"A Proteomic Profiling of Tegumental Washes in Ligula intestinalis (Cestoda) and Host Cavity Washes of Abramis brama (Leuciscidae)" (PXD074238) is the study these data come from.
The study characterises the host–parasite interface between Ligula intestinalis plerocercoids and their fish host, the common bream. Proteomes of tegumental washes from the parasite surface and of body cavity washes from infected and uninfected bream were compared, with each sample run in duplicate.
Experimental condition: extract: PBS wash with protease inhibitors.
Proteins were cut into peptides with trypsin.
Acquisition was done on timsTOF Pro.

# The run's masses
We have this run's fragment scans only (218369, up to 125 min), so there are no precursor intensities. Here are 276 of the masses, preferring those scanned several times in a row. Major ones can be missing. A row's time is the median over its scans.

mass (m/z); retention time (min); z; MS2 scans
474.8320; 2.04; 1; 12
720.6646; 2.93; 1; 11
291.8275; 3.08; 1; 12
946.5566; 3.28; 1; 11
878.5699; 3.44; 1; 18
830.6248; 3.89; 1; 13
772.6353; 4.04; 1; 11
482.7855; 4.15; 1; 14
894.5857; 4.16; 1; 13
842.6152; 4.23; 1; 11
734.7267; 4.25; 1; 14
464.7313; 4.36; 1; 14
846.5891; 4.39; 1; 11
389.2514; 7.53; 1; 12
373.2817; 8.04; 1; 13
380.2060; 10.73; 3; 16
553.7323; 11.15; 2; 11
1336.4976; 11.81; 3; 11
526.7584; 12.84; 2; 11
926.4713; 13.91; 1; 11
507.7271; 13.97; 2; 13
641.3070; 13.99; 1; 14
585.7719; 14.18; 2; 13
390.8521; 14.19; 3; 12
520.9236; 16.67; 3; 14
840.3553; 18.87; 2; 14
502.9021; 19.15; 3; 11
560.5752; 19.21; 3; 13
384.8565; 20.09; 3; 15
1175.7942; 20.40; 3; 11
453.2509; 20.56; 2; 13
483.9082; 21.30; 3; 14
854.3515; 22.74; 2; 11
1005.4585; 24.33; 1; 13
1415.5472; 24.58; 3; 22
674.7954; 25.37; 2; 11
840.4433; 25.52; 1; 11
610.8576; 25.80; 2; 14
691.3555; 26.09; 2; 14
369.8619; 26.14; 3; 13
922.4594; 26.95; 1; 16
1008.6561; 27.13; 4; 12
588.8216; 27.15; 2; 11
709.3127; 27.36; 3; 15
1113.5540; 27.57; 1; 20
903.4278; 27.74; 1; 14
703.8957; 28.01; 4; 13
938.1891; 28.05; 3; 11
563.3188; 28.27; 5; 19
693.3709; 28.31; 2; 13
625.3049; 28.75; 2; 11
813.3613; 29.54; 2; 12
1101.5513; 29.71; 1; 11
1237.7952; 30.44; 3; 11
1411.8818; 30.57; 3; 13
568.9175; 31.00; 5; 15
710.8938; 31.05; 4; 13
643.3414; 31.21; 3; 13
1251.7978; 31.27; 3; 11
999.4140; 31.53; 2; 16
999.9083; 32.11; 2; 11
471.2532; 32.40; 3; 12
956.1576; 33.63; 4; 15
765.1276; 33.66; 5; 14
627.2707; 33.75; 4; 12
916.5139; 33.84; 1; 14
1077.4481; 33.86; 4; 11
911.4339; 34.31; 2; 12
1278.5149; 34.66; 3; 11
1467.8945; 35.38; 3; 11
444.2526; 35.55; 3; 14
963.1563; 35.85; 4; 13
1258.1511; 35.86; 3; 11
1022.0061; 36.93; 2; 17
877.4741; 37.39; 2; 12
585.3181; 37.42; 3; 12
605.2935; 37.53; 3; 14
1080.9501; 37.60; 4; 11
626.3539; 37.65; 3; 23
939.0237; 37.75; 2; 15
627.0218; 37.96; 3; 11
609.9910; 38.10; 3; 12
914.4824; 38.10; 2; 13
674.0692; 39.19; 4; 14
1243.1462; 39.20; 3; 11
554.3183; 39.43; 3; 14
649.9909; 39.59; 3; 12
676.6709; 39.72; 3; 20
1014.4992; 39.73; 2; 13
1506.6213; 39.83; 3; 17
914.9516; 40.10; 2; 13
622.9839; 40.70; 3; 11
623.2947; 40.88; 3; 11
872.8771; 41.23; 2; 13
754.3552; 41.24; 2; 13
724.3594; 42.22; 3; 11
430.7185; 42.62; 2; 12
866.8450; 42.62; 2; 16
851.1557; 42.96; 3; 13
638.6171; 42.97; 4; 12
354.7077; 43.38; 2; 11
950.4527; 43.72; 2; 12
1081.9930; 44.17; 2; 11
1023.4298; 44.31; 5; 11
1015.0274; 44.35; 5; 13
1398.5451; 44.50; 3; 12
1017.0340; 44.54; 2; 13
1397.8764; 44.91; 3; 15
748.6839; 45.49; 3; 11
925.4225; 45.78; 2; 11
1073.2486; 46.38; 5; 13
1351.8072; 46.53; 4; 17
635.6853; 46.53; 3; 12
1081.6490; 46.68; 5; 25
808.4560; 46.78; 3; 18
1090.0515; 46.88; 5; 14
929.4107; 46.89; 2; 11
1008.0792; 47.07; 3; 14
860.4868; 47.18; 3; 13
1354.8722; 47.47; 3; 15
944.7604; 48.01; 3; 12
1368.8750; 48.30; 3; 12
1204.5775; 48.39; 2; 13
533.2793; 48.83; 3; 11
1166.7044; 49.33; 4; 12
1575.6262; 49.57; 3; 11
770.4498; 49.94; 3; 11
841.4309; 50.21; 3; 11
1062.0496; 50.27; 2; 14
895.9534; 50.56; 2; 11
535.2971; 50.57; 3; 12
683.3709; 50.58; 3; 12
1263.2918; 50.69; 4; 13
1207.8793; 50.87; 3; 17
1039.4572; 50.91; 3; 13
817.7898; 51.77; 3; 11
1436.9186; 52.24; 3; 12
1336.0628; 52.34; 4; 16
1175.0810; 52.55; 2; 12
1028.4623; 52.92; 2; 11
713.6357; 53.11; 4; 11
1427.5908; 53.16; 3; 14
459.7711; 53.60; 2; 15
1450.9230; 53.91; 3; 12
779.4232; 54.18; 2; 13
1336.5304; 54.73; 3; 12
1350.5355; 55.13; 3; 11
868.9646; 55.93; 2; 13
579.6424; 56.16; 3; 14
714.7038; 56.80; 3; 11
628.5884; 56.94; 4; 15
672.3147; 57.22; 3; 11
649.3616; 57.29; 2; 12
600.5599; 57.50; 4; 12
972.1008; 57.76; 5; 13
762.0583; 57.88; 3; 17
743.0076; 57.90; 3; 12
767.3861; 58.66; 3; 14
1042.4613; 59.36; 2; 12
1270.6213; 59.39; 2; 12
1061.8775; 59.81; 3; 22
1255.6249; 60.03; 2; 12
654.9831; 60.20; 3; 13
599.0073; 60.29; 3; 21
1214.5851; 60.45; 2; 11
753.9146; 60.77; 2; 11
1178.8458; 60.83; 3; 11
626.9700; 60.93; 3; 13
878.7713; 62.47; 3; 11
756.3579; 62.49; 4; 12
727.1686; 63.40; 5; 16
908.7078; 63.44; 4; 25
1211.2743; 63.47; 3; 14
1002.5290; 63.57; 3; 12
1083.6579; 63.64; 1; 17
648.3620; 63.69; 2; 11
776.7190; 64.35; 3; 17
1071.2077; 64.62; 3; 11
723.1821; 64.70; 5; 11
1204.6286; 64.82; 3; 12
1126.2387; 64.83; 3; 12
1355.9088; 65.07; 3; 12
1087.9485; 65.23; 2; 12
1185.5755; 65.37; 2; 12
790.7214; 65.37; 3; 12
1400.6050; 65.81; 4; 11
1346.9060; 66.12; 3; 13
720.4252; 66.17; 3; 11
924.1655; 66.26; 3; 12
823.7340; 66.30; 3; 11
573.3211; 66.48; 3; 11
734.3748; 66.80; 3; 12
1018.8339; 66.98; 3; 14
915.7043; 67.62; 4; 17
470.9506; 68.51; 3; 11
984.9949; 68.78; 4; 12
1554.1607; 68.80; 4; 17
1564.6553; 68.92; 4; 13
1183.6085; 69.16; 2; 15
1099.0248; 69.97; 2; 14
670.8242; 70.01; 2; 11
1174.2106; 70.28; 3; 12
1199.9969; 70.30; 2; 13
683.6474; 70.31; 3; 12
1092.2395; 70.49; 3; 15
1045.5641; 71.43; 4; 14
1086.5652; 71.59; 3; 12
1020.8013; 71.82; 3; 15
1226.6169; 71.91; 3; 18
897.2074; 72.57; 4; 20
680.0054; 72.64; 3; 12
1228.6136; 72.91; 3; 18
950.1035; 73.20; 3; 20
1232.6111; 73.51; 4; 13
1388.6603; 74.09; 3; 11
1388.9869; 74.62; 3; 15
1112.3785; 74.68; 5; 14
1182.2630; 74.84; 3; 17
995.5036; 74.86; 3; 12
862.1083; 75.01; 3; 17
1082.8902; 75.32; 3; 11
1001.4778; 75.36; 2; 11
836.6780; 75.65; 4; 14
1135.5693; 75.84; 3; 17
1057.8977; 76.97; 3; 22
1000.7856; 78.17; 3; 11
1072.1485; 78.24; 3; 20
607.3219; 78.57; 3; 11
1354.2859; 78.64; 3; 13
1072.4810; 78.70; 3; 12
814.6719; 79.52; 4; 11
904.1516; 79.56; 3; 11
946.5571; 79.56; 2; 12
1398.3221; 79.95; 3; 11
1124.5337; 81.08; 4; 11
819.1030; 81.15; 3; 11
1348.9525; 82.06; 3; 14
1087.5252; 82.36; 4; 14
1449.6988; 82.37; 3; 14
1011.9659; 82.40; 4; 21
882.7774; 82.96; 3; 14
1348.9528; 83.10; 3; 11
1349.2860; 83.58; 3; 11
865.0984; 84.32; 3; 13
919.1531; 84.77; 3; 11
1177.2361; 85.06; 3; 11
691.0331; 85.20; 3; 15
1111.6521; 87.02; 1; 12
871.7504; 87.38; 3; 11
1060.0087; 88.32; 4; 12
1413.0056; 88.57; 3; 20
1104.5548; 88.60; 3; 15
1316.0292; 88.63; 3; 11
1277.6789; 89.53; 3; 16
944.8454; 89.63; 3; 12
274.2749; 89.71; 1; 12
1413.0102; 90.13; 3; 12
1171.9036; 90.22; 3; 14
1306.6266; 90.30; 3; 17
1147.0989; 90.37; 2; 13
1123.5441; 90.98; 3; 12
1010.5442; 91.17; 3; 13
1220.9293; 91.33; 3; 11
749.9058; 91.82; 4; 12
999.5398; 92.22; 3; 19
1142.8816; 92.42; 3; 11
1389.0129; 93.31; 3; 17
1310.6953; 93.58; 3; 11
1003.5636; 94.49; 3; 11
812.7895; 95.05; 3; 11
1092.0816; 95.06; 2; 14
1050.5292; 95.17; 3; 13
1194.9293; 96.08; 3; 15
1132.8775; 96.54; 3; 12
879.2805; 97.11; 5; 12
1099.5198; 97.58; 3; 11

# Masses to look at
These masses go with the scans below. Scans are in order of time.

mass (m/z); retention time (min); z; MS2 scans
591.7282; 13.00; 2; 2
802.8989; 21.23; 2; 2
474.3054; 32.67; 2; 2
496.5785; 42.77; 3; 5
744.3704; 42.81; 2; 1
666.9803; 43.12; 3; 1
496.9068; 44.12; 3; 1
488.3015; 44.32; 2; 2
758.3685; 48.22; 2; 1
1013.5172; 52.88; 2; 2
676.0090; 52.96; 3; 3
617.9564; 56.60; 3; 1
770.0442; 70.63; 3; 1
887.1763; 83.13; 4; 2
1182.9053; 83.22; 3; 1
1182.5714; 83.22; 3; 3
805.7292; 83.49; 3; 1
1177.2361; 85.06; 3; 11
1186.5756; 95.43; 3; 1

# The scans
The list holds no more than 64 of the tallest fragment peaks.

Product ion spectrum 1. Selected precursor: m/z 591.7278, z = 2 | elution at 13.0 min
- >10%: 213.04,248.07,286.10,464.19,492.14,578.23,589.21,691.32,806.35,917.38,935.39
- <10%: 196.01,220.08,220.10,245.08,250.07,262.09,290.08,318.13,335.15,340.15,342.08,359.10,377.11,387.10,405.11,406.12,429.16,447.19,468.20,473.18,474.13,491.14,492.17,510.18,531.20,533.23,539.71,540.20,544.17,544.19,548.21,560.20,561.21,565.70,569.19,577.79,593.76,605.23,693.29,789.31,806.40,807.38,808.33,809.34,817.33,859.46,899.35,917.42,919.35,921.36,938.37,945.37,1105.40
Sequence: SC[Carbamidomethyl]EDINEC[Carbamidomethyl]R
Chance of being right: 0.99
Assignments: y2 = 335.15; y3 = 464.19; y4 = 578.23; y5 = 691.32; y6 = 806.35; y7 = 935.39; y7^2+ = 468.20; y8^2+ = 548.21; b2 = 248.07; b3 = 377.11; b4 = 492.14; b5 = 605.23; y2-NH3 = 318.13; y4-NH3 = 561.21; y6-NH3 = 789.31; y7-H2O = 917.38; y8-NH3^2+ = 539.71; b3-H2O = 359.10; b4-H2O = 474.13; a2 = 220.08; int. ED = 245.08; int. C[Carbamidomethyl]E-CO = 262.09; int. C[Carbamidomethyl]E = 290.08; int. C[Carbamidomethyl]ED-H2O = 387.10; int. C[Carbamidomethyl]ED = 405.11

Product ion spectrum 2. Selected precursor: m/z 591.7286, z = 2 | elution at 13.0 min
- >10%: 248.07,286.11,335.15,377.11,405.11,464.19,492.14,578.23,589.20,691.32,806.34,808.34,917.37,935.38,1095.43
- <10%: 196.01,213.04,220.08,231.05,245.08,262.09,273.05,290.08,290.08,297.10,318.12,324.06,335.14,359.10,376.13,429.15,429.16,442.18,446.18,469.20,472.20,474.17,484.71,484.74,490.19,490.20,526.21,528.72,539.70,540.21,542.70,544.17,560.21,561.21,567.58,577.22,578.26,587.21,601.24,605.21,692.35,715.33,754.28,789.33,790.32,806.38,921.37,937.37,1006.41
Same precursor as scan 1 and at about the same time. Shared peaks include scan 1's b4, b5, y2, y3, y4, y5, y6 and y7.
Sequence: SC[Carbamidomethyl]EDINEC[Carbamidomethyl]R
Chance of being right: 0.99
Assignments: y2 = 335.15; y3 = 464.19; y4 = 578.23; y5 = 691.32; y6 = 806.34; y7 = 935.38; y8 = 1095.43; b2 = 248.07; b3 = 377.11; b4 = 492.14; b5 = 605.21; y2-NH3 = 318.12; y3-H2O = 446.18; y4-NH3 = 561.21; y6-NH3 = 789.33; y7-H2O = 917.37; y8-NH3^2+ = 539.70; b3-H2O = 359.10; b5-H2O = 587.21; a2 = 220.08; int. C[Carbamidomethyl]ED = 405.11; int. EDIN = 472.20

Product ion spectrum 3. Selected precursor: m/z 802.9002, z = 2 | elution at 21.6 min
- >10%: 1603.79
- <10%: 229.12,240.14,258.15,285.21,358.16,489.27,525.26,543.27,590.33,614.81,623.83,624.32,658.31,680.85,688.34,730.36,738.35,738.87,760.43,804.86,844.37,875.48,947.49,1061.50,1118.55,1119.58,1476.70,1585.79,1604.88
Sequence: unassigned

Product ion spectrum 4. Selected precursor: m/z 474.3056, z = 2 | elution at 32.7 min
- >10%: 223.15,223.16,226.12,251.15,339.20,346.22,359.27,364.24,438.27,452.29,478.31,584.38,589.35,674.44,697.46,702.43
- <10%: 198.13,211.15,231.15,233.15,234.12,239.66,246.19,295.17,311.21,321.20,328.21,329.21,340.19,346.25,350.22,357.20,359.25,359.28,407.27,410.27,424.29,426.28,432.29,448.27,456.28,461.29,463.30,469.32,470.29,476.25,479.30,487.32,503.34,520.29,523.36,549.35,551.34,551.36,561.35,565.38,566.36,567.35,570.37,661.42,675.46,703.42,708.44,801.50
Sequence: HIIPQIVK
Chance of being right: 0.99
Assignments: y3 = 359.27; y4 = 487.32; y5 = 584.38; y6 = 697.46; b2 = 251.15; b3 = 364.24; b4 = 461.29; b4^2+ = 231.15; b5 = 589.35; b5^2+ = 295.17; b6 = 702.43; b7 = 801.50; y4-NH3 = 470.29; y5-NH3 = 567.35; b3-H2O = 346.22; a2 = 223.15; a5 = 561.35; a6 = 674.44; int. IPQ = 339.20; int. PQIV = 438.27; int. IIPQ = 452.29

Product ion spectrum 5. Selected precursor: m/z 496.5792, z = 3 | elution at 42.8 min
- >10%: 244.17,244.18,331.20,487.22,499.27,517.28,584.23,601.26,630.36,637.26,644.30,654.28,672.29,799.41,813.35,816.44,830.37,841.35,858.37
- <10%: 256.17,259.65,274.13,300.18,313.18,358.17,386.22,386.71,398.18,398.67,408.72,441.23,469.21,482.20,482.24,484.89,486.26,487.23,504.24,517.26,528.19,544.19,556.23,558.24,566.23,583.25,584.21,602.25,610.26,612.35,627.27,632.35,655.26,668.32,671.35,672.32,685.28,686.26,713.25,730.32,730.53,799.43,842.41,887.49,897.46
Sequence: KGDGENAWLWSPK
Chance of being right: 0.99
Assignments: y2 = 244.17; y3 = 331.20; y4 = 517.28; y5 = 630.36; y6 = 816.44; y6^2+ = 408.72; y7 = 887.49; b4 = 358.17; b5 = 487.22; b6 = 601.26; b7 = 672.29; b8 = 858.37; y3-H2O = 313.18; y4-H2O = 499.27; y5-H2O = 612.35; y6-NH3 = 799.41; b5-H2O = 469.21; b6-H2O = 583.25; b6-NH3 = 584.23; b7-H2O = 654.28; b7-NH3 = 655.26; b8-NH3 = 841.35; a7 = 644.30; a8 = 830.37

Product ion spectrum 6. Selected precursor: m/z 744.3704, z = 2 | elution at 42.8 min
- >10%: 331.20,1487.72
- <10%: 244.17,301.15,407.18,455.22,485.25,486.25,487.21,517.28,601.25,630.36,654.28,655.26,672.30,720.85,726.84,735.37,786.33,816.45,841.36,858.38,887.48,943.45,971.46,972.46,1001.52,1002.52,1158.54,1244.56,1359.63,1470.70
Same neutral mass as scan 5, in a different charge state and at about the same time. Recurring here: scan 5's b7, b8, y2, y3, y4, y5, y6 and y7.
Sequence: KGDGENAWLWSPK
Chance of being right: 0.99
Assignments: y2 = 244.17; y3 = 331.20; y4 = 517.28; y5 = 630.36; y6 = 816.45; y7 = 887.48; y8 = 1001.52; y12 = 1359.63; b3 = 301.15; b5 = 487.21; b6 = 601.25; b7 = 672.30; b8 = 858.38; b9 = 971.46; b11 = 1244.56; b7-H2O = 654.28; b7-NH3 = 655.26; b8-NH3 = 841.36; prec-H2O^2+ = 735.37; prec = 1487.72; int. NAWL = 485.25; b9 isotope = 972.46

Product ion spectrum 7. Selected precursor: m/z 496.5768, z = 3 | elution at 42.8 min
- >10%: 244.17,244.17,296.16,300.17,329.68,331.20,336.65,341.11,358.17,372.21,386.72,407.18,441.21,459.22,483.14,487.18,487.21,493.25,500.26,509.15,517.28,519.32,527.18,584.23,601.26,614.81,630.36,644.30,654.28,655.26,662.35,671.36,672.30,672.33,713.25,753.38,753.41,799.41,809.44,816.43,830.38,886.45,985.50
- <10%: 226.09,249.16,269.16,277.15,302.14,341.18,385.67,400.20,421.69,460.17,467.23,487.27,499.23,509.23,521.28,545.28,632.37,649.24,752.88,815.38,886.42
The same precursor as scan 5 and at about the same time. The peaks in common include scan 5's b5, b6, b7, y2, y3, y4, y5 and y6.
Sequence: KGDGENAWLWSPK
Chance of being right: 0.99
Assignments: y2 = 244.17; y3 = 331.20; y4 = 517.28; y5 = 630.36; y6 = 816.43; b4 = 358.17; b5 = 487.21; b6 = 601.26; b7 = 672.30; b7^2+ = 336.65; y4-NH3 = 500.26; y6-NH3 = 799.41; y6-NH3^2+ = 400.20; b6-NH3 = 584.23; b7-H2O = 654.28; b7-NH3 = 655.26; a5 = 459.22; a7 = 644.30; int. WL = 300.17

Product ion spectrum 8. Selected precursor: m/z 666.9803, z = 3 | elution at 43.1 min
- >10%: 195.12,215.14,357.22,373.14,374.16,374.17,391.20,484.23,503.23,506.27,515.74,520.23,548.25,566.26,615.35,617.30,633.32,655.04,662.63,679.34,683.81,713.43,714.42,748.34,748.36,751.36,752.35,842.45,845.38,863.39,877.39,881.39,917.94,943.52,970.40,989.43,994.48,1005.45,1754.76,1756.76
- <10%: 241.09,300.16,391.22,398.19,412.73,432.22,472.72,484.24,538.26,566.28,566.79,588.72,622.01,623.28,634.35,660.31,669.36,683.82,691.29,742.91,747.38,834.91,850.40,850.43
Sequence: ELEGHISDLQEDLESER
Chance of being right: 0.98
Assignments: y3 = 391.20; y4 = 520.23; y5 = 633.32; y6 = 748.34; y7 = 877.39; y8 = 1005.45; y8^2+ = 503.23; y10^2+ = 617.30; b5 = 566.26; b6 = 679.34; b8 = 881.39; b9 = 994.48; b12^2+ = 683.81; y3-NH3 = 374.16; b5-H2O = 548.25; b7-H2O = 748.36; b8-H2O = 863.39; a2 = 215.14; a5 = 538.26; int. LEG = 300.16; int. QED = 373.14

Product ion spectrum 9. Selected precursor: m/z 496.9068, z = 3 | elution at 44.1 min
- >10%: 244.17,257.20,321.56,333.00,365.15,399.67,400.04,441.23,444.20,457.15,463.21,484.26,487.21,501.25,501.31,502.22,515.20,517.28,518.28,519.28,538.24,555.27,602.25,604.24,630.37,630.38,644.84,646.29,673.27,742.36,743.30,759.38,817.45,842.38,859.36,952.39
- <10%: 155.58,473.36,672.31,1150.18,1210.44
Compared with scan 6, this peptide measures about 0.97 Da heavier. The peaks in common include that scan's b5, y2, y4 and y5. Shifted by that mass: scan 6's b7 to 673.27, b8 to 859.36.
Sequence: KGDGEN[Deamidated]AWLWSPK
Chance of being right: 0.95
Assignments: y2 = 244.17; y4 = 517.28; y5 = 630.37; b5 = 487.21; b6 = 602.25; b7 = 673.27; b8 = 859.36

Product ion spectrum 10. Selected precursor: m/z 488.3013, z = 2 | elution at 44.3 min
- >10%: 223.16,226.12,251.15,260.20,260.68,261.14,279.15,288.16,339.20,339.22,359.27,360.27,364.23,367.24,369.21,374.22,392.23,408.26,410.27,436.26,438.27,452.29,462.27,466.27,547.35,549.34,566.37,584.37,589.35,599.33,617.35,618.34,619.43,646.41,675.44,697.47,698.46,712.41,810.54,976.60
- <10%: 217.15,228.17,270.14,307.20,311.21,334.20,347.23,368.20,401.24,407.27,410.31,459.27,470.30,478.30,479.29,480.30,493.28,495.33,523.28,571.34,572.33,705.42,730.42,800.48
Against scan 4, this peptide measures about 27.99 Da heavier. The peaks in common include that scan's y3, y5 and y6. Moved by the same mass: scan 4's b2 to 279.15, b3 to 392.23, b5 to 617.35, b6 to 730.42.
Sequence: [Formyl]-HIIPQIVK
Chance of being right: 0.85
Assignments: y3 = 359.27; y5 = 584.37; y6 = 697.47; y7 = 810.54; b2 = 279.15; b3 = 392.23; b5 = 617.35; b6 = 730.42; y2-H2O = 228.17; y4-NH3 = 470.30; b2-H2O = 261.14; b3-H2O = 374.22; b5-H2O = 599.33; b6-H2O = 712.41; a2 = 251.15; a3 = 364.23; a5 = 589.35; prec-H2O^2+ = 479.29; int. IPQ = 339.20; int. IIPQ = 452.29

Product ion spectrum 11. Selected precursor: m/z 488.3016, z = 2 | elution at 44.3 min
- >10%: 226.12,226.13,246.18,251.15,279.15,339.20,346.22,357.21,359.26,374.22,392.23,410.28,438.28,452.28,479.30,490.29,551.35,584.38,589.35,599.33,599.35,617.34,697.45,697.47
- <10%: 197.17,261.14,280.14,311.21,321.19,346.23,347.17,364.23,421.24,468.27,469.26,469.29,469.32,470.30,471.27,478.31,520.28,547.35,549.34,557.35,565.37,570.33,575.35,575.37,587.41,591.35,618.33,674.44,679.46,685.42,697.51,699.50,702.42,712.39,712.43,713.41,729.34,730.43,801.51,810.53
The same precursor as scan 10 and at about the same time. Shared peaks include that scan's b2, b3, b5, b6, y3, y5 and y7.
Sequence: [Formyl]-HIIPQIVK
Chance of being right: 0.85
Assignments: y2 = 246.18; y3 = 359.26; y5 = 584.38; y6 = 697.45; y7 = 810.53; b2 = 279.15; b3 = 392.23; b5 = 617.34; b6 = 730.43; y4-NH3 = 470.30; b2-H2O = 261.14; b3-H2O = 374.22; b4-H2O = 471.27; b5-H2O = 599.33; b6-H2O = 712.43; a2 = 251.15; a3 = 364.23; a5 = 589.35; prec-H2O^2+ = 479.30; int. PQ = 226.12; int. IPQ = 339.20; int. IIPQ = 452.28

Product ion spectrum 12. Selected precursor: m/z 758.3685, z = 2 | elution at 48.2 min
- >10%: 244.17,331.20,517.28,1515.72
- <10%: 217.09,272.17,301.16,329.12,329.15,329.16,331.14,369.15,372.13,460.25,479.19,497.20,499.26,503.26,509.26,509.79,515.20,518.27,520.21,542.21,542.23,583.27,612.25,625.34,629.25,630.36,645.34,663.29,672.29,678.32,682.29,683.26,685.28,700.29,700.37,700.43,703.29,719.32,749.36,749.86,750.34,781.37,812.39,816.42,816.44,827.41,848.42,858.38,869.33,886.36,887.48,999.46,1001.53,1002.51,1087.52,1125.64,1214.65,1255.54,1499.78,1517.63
Relative to scan 6, the neutral mass is about 28.00 Da heavier. Recurring here: scan 6's y2, y3, y4, y5, y6, y7 and y8. Moved by the same mass: scan 6's b3 to 329.15, b5 to 515.20, b6 to 629.25, b7 to 700.29, b8 to 886.36.
Sequence: [Formyl]-KGDGENAWLWSPK
Chance of being right: 0.65
Could also be: K[Formyl]GDGENAWLWSPK, 0.20
Assignments (best match): y2 = 244.17; y3 = 331.20; y4 = 517.28; y5 = 630.36; y6 = 816.44; y7 = 887.48; y8 = 1001.53; b3 = 329.15; b5 = 515.20; b6 = 629.25; b7 = 700.29; b8 = 886.36; b9 = 999.46; y4-H2O = 499.26; b4-NH3 = 369.15; b5-H2O = 497.20; b7-H2O = 682.29; b7-NH3 = 683.26; b8-NH3 = 869.33; b11-NH3 = 1255.54; a7 = 672.29; a8 = 858.38; prec-H2O^2+ = 749.36; prec-NH3^2+ = 749.86; prec = 1515.72

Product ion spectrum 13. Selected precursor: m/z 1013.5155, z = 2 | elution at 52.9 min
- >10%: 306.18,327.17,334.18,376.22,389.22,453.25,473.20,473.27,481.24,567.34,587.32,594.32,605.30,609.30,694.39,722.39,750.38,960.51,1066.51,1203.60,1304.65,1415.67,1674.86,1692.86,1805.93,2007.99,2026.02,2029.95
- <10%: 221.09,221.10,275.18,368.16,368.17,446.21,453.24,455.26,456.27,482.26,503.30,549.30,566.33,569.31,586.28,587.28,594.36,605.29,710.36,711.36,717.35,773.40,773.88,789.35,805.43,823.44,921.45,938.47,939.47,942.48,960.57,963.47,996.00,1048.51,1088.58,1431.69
Sequence: GYIFIQTDQPIYNPTQK
Chance of being right: 0.99
Assignments: y2 = 275.18; y3 = 376.22; y4 = 473.27; y5 = 587.32; y6 = 750.38; y8 = 960.51; y9 = 1088.58; y10 = 1203.60; y11 = 1304.65; y13^2+ = 773.40; y14 = 1692.86; y15 = 1805.93; b2 = 221.09; b3 = 334.18; b4 = 481.24; b5 = 594.32; b6 = 722.39; b7 = 823.44; b8 = 938.47; b9 = 1066.51; y4-H2O = 455.26; y5-H2O = 569.31; y12-NH3 = 1415.67; y14-H2O = 1674.86; b7-H2O = 805.43; b8-NH3 = 921.45; b9-H2O = 1048.51; a3 = 306.18; a4 = 453.25; a5 = 566.33; int. PTQ = 327.17; int. FIQ = 389.22; int. QTDQ = 473.20

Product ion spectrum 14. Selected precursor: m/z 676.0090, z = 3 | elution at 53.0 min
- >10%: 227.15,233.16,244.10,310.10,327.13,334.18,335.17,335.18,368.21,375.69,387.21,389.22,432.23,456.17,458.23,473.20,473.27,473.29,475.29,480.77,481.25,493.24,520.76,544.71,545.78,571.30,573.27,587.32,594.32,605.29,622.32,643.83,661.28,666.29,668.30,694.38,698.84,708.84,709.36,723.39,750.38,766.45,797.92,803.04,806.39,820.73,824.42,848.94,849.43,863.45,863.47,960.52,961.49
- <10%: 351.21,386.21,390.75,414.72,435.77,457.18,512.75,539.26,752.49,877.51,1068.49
Same neutral mass as scan 13, at another charge and at about the same time. Shared peaks include that scan's b3, b4, b5, y4, y5, y6 and y8.
Sequence: GYIFIQTDQPIYNPTQK
Chance of being right: 0.99
Assignments: y4 = 473.27; y5 = 587.32; y6 = 750.38; y6^2+ = 375.69; y7 = 863.47; y7^2+ = 432.23; y8 = 960.52; y8^2+ = 480.77; b3 = 334.18; b4 = 481.25; b5 = 594.32; y11-H2O^2+ = 643.83; int. FIQ = 389.22

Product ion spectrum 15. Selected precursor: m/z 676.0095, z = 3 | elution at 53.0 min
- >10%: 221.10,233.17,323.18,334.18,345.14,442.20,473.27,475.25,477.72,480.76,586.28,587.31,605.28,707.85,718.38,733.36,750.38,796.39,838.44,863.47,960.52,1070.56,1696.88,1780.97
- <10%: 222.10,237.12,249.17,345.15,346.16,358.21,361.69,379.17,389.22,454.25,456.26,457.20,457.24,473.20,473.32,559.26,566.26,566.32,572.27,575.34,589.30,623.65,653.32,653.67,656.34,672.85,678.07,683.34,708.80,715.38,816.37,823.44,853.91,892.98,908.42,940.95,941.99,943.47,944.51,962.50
The same precursor as scan 14 and at about the same time. Recurring here: scan 14's b3, y4, y5, y6, y7, y8 and y8^2+.
Sequence: GYIFIQTDQPIYNPTQK
Chance of being right: 0.90
Assignments: y4 = 473.27; y5 = 587.31; y6 = 750.38; y7 = 863.47; y8 = 960.52; y8^2+ = 480.76; b3 = 334.18; b7 = 823.44; y3-H2O = 358.21; y6-NH3 = 733.36; y8-NH3 = 943.47; y9-H2O = 1070.56; y12-H2O^2+ = 707.85; int. QTD = 345.14; int. FIQ = 389.22; int. TDQP = 442.20; int. QTDQ = 473.20

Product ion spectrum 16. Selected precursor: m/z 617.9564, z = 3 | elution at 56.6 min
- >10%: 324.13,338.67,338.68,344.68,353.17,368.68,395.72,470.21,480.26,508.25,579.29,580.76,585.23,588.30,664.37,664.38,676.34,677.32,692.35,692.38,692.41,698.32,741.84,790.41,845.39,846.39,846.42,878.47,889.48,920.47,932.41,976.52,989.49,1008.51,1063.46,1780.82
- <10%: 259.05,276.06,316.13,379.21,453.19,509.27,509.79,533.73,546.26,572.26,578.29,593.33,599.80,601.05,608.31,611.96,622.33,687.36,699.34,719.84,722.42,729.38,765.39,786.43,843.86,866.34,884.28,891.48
Sequence: AIADHALPMSFLDC[Carbamidomethyl]YK
Chance of being right: 0.99
Assignments: y3 = 470.21; y4 = 585.23; y5 = 698.32; y6 = 845.39; y7 = 932.41; y8 = 1063.46; y9^2+ = 580.76; y15 = 1780.82; b5 = 508.25; b6 = 579.29; b7 = 692.38; b9 = 920.47; y3-NH3 = 453.19; y9-NH3^2+ = 572.26; b10-H2O = 989.49; a7 = 664.37; prec-H2O^3+ = 611.96; int. DC[Carbamidomethyl] = 276.06; int. PMS = 316.13

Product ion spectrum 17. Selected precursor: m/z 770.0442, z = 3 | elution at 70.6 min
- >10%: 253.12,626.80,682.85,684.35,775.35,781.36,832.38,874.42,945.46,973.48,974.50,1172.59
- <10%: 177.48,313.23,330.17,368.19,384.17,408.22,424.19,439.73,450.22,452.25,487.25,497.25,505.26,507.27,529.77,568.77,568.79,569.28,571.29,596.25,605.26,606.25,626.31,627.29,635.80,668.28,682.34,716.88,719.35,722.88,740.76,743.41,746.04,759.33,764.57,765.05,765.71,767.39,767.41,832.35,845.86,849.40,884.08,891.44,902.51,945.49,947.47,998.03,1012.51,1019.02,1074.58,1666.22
Sequence: RFFPYYVYNIIGGLDEEGR
Chance of being right: 0.99
Assignments: y5 = 605.26; y7 = 775.35; y8 = 832.38; y9 = 945.46; y10^2+ = 529.77; y11 = 1172.59; b6 = 874.42; b7 = 973.48; b7^2+ = 487.25; b8^2+ = 568.79; b10^2+ = 682.34; b12^2+ = 767.39; b16^2+ = 974.50; a7 = 945.49; int. PYY = 424.19

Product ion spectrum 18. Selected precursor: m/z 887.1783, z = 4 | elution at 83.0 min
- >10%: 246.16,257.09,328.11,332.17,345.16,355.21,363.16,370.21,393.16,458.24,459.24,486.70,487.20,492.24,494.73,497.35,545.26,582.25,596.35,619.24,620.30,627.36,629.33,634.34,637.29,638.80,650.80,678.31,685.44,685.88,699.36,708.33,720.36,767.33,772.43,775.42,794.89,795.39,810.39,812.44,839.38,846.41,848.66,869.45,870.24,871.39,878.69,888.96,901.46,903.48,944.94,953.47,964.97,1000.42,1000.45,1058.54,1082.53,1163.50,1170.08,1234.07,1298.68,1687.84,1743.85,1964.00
Sequence: FQSSAVM[Oxidation]ALQESSEAYLVGLFEDTNLC[Carbamidomethyl]AIHAK
Chance of being right: 0.90
Assignments: y3 = 355.21; y6 = 699.36; y7 = 812.44; y14^2+ = 794.89; y15 = 1687.84; y17 = 1964.00; y19^2+ = 1082.53; y22^2+ = 1234.07; b3 = 363.16; b6 = 620.30; b7 = 767.33; b3-H2O = 345.16; y14^2+ isotope = 795.39

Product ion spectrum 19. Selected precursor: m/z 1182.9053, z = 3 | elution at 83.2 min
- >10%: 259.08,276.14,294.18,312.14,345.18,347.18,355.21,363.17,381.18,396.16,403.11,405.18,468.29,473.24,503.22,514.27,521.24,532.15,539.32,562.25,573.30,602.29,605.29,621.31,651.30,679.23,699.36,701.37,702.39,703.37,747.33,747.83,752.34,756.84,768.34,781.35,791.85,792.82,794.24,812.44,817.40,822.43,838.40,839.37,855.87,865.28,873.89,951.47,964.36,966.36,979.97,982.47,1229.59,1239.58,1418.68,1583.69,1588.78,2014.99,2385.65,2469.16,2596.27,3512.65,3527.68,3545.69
Sequence: FQSSAVM[Oxidation]ALQESSEAYLVGLFEDTNLC[Carbamidomethyl]AIHAK selected as M+1
Chance of being right: 0.70
Could also be: FQSSAVM[Oxidation]ALQ[Deamidated]ESSEAYLVGLFEDTNLC[Carbamidomethyl]AIHAK, 0.20
Assignments (best match): y3 = 355.21; y4 = 468.29; y5 = 539.32; y6 = 699.36; y7 = 812.44; y9^2+ = 514.27; y12 = 1418.68; y14 = 1588.78; b2 = 276.14; b5 = 521.24; b9 = 951.47; b5-H2O = 503.22; b6-H2O = 602.29; prec = 3545.69; int. SSAV = 345.18

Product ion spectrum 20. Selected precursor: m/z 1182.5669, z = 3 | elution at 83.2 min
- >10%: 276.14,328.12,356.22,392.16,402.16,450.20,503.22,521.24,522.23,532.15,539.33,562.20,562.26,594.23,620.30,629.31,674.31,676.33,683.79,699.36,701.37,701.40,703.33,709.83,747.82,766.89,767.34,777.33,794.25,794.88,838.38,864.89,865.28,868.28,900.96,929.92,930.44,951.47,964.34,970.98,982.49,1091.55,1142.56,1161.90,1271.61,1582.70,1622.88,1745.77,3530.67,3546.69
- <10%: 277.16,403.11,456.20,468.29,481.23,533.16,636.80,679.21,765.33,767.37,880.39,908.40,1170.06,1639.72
The same neutral mass as scan 18, in a different charge state and at about the same time. Shared peaks include scan 18's b6, b7, y6 and y14^2+.
Sequence: FQSSAVM[Oxidation]ALQESSEAYLVGLFEDTNLC[Carbamidomethyl]AIHAK
Chance of being right: 0.99
Assignments: y4 = 468.29; y5 = 539.33; y6 = 699.36; y10 = 1142.56; y11 = 1271.61; y12^2+ = 709.83; y14^2+ = 794.88; y16^2+ = 900.96; y17^2+ = 982.49; b2 = 276.14; b4 = 450.20; b5 = 521.24; b6 = 620.30; b7 = 767.34; b8 = 838.38; b9 = 951.47; b15 = 1582.70; b16 = 1745.77; b5-H2O = 503.22

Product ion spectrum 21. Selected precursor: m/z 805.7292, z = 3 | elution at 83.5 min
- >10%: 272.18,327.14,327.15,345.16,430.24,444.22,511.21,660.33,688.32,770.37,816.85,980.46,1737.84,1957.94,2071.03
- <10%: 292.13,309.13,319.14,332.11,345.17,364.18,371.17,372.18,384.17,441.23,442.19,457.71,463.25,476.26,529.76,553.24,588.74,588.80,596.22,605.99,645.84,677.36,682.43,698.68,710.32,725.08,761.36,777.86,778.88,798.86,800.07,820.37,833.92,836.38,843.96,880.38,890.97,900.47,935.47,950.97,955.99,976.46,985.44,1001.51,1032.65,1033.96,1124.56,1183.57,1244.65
Sequence: ASWIGYAIAYHLLEDYEMAAK
Chance of being right: 0.90
Assignments: y11^2+ = 660.33; y14^2+ = 833.92; y15 = 1737.84; y16^2+ = 950.97; y17 = 1957.94; y18 = 2071.03; b3 = 345.16; b3-H2O = 327.14; prec-NH3^3+ = 800.07; int. SWIG = 444.22

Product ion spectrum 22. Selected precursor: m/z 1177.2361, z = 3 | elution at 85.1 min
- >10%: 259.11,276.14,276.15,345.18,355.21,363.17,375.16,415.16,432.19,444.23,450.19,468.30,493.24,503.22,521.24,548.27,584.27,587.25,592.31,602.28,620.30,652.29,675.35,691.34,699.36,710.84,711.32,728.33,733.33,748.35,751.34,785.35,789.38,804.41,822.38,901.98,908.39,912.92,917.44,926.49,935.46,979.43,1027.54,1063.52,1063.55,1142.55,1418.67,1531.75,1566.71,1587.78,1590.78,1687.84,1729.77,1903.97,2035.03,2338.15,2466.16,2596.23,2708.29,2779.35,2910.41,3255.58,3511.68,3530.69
Relative to scan 20, the neutral mass is about 15.99 Da lighter. Shared peaks include that scan's b2, b4, b5, b6, y4, y6 and y10. Shifted by that mass: scan 20's b7 to 751.34, b8 to 822.38, b9 to 935.46, b15 to 1566.71, b16 to 1729.77.
Sequence: FQSSAVMALQESSEAYLVGLFEDTNLC[Carbamidomethyl]AIHAK
Chance of being right: 0.99
Assignments: y3 = 355.21; y4 = 468.30; y6 = 699.36; y8 = 926.49; y9 = 1027.54; y10 = 1142.55; y12 = 1418.67; y13 = 1531.75; y15 = 1687.84; y18 = 2035.03; y21 = 2338.15; y24 = 2708.29; y25 = 2779.35; y26 = 2910.41; b2 = 276.14; b3 = 363.17; b4 = 450.19; b5 = 521.24; b6 = 620.30; b7 = 751.34; b8 = 822.38; b9 = 935.46; b10 = 1063.52; b15 = 1566.71; b16 = 1729.77; b2-NH3 = 259.11; b4-H2O = 432.19; b5-H2O = 503.22; b6-H2O = 602.28; b7-H2O = 733.33; a5 = 493.24; a6 = 592.31

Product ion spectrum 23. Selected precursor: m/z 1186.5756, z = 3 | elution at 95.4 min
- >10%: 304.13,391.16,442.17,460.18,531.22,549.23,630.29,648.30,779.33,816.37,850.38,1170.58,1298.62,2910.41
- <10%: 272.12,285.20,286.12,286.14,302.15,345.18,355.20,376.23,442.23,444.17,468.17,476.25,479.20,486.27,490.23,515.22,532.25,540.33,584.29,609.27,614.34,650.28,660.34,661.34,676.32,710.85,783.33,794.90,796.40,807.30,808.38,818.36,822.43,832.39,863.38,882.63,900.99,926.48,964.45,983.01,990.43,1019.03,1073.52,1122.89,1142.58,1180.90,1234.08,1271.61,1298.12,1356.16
Sequence: [Formyl]-FQSSAVMALQESSEAYLVGLFEDTNLC[Carbamidomethyl]AIHAK
Chance of being right: 0.40
Assignments: y3 = 355.20; y8 = 926.48; y10 = 1142.58; y11 = 1271.61; y14^2+ = 794.90; y22^2+ = 1234.08; y23^2+ = 1298.12; y26 = 2910.41; b2 = 304.13; b3 = 391.16; b5 = 549.23; b6 = 648.30; b7 = 779.33; b8 = 850.38; b2-H2O = 286.12; b4-H2O = 460.18; b5-H2O = 531.22; b6-H2O = 630.29; b10-H2O = 1073.52; prec-NH3^3+ = 1180.90; int. AVM = 302.15; int. SSAV = 345.18; int. ALQE = 442.23

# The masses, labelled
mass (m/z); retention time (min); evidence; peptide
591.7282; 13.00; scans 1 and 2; SC[Carbamidomethyl]EDINEC[Carbamidomethyl]R
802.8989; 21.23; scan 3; unassigned
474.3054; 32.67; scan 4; HIIPQIVK
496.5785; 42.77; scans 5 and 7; KGDGENAWLWSPK
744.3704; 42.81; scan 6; KGDGENAWLWSPK
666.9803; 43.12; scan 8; ELEGHISDLQEDLESER
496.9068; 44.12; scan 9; KGDGEN[Deamidated]AWLWSPK
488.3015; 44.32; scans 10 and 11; [Formyl]-HIIPQIVK
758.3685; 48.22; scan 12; [Formyl]-KGDGENAWLWSPK (site uncertain)
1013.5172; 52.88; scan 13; GYIFIQTDQPIYNPTQK
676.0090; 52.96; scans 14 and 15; GYIFIQTDQPIYNPTQK
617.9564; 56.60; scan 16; AIADHALPMSFLDC[Carbamidomethyl]YK
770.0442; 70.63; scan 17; RFFPYYVYNIIGGLDEEGR
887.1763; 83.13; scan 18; FQSSAVM[Oxidation]ALQESSEAYLVGLFEDTNLC[Carbamidomethyl]AIHAK
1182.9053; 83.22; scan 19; FQSSAVM[Oxidation]ALQESSEAYLVGLFEDTNLC[Carbamidomethyl]AIHAK selected as M+1 (uncertain)
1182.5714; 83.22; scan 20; FQSSAVM[Oxidation]ALQESSEAYLVGLFEDTNLC[Carbamidomethyl]AIHAK
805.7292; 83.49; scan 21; ASWIGYAIAYHLLEDYEMAAK
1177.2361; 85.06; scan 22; FQSSAVMALQESSEAYLVGLFEDTNLC[Carbamidomethyl]AIHAK
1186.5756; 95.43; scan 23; [Formyl]-FQSSAVMALQESSEAYLVGLFEDTNLC[Carbamidomethyl]AIHAK (only a guess)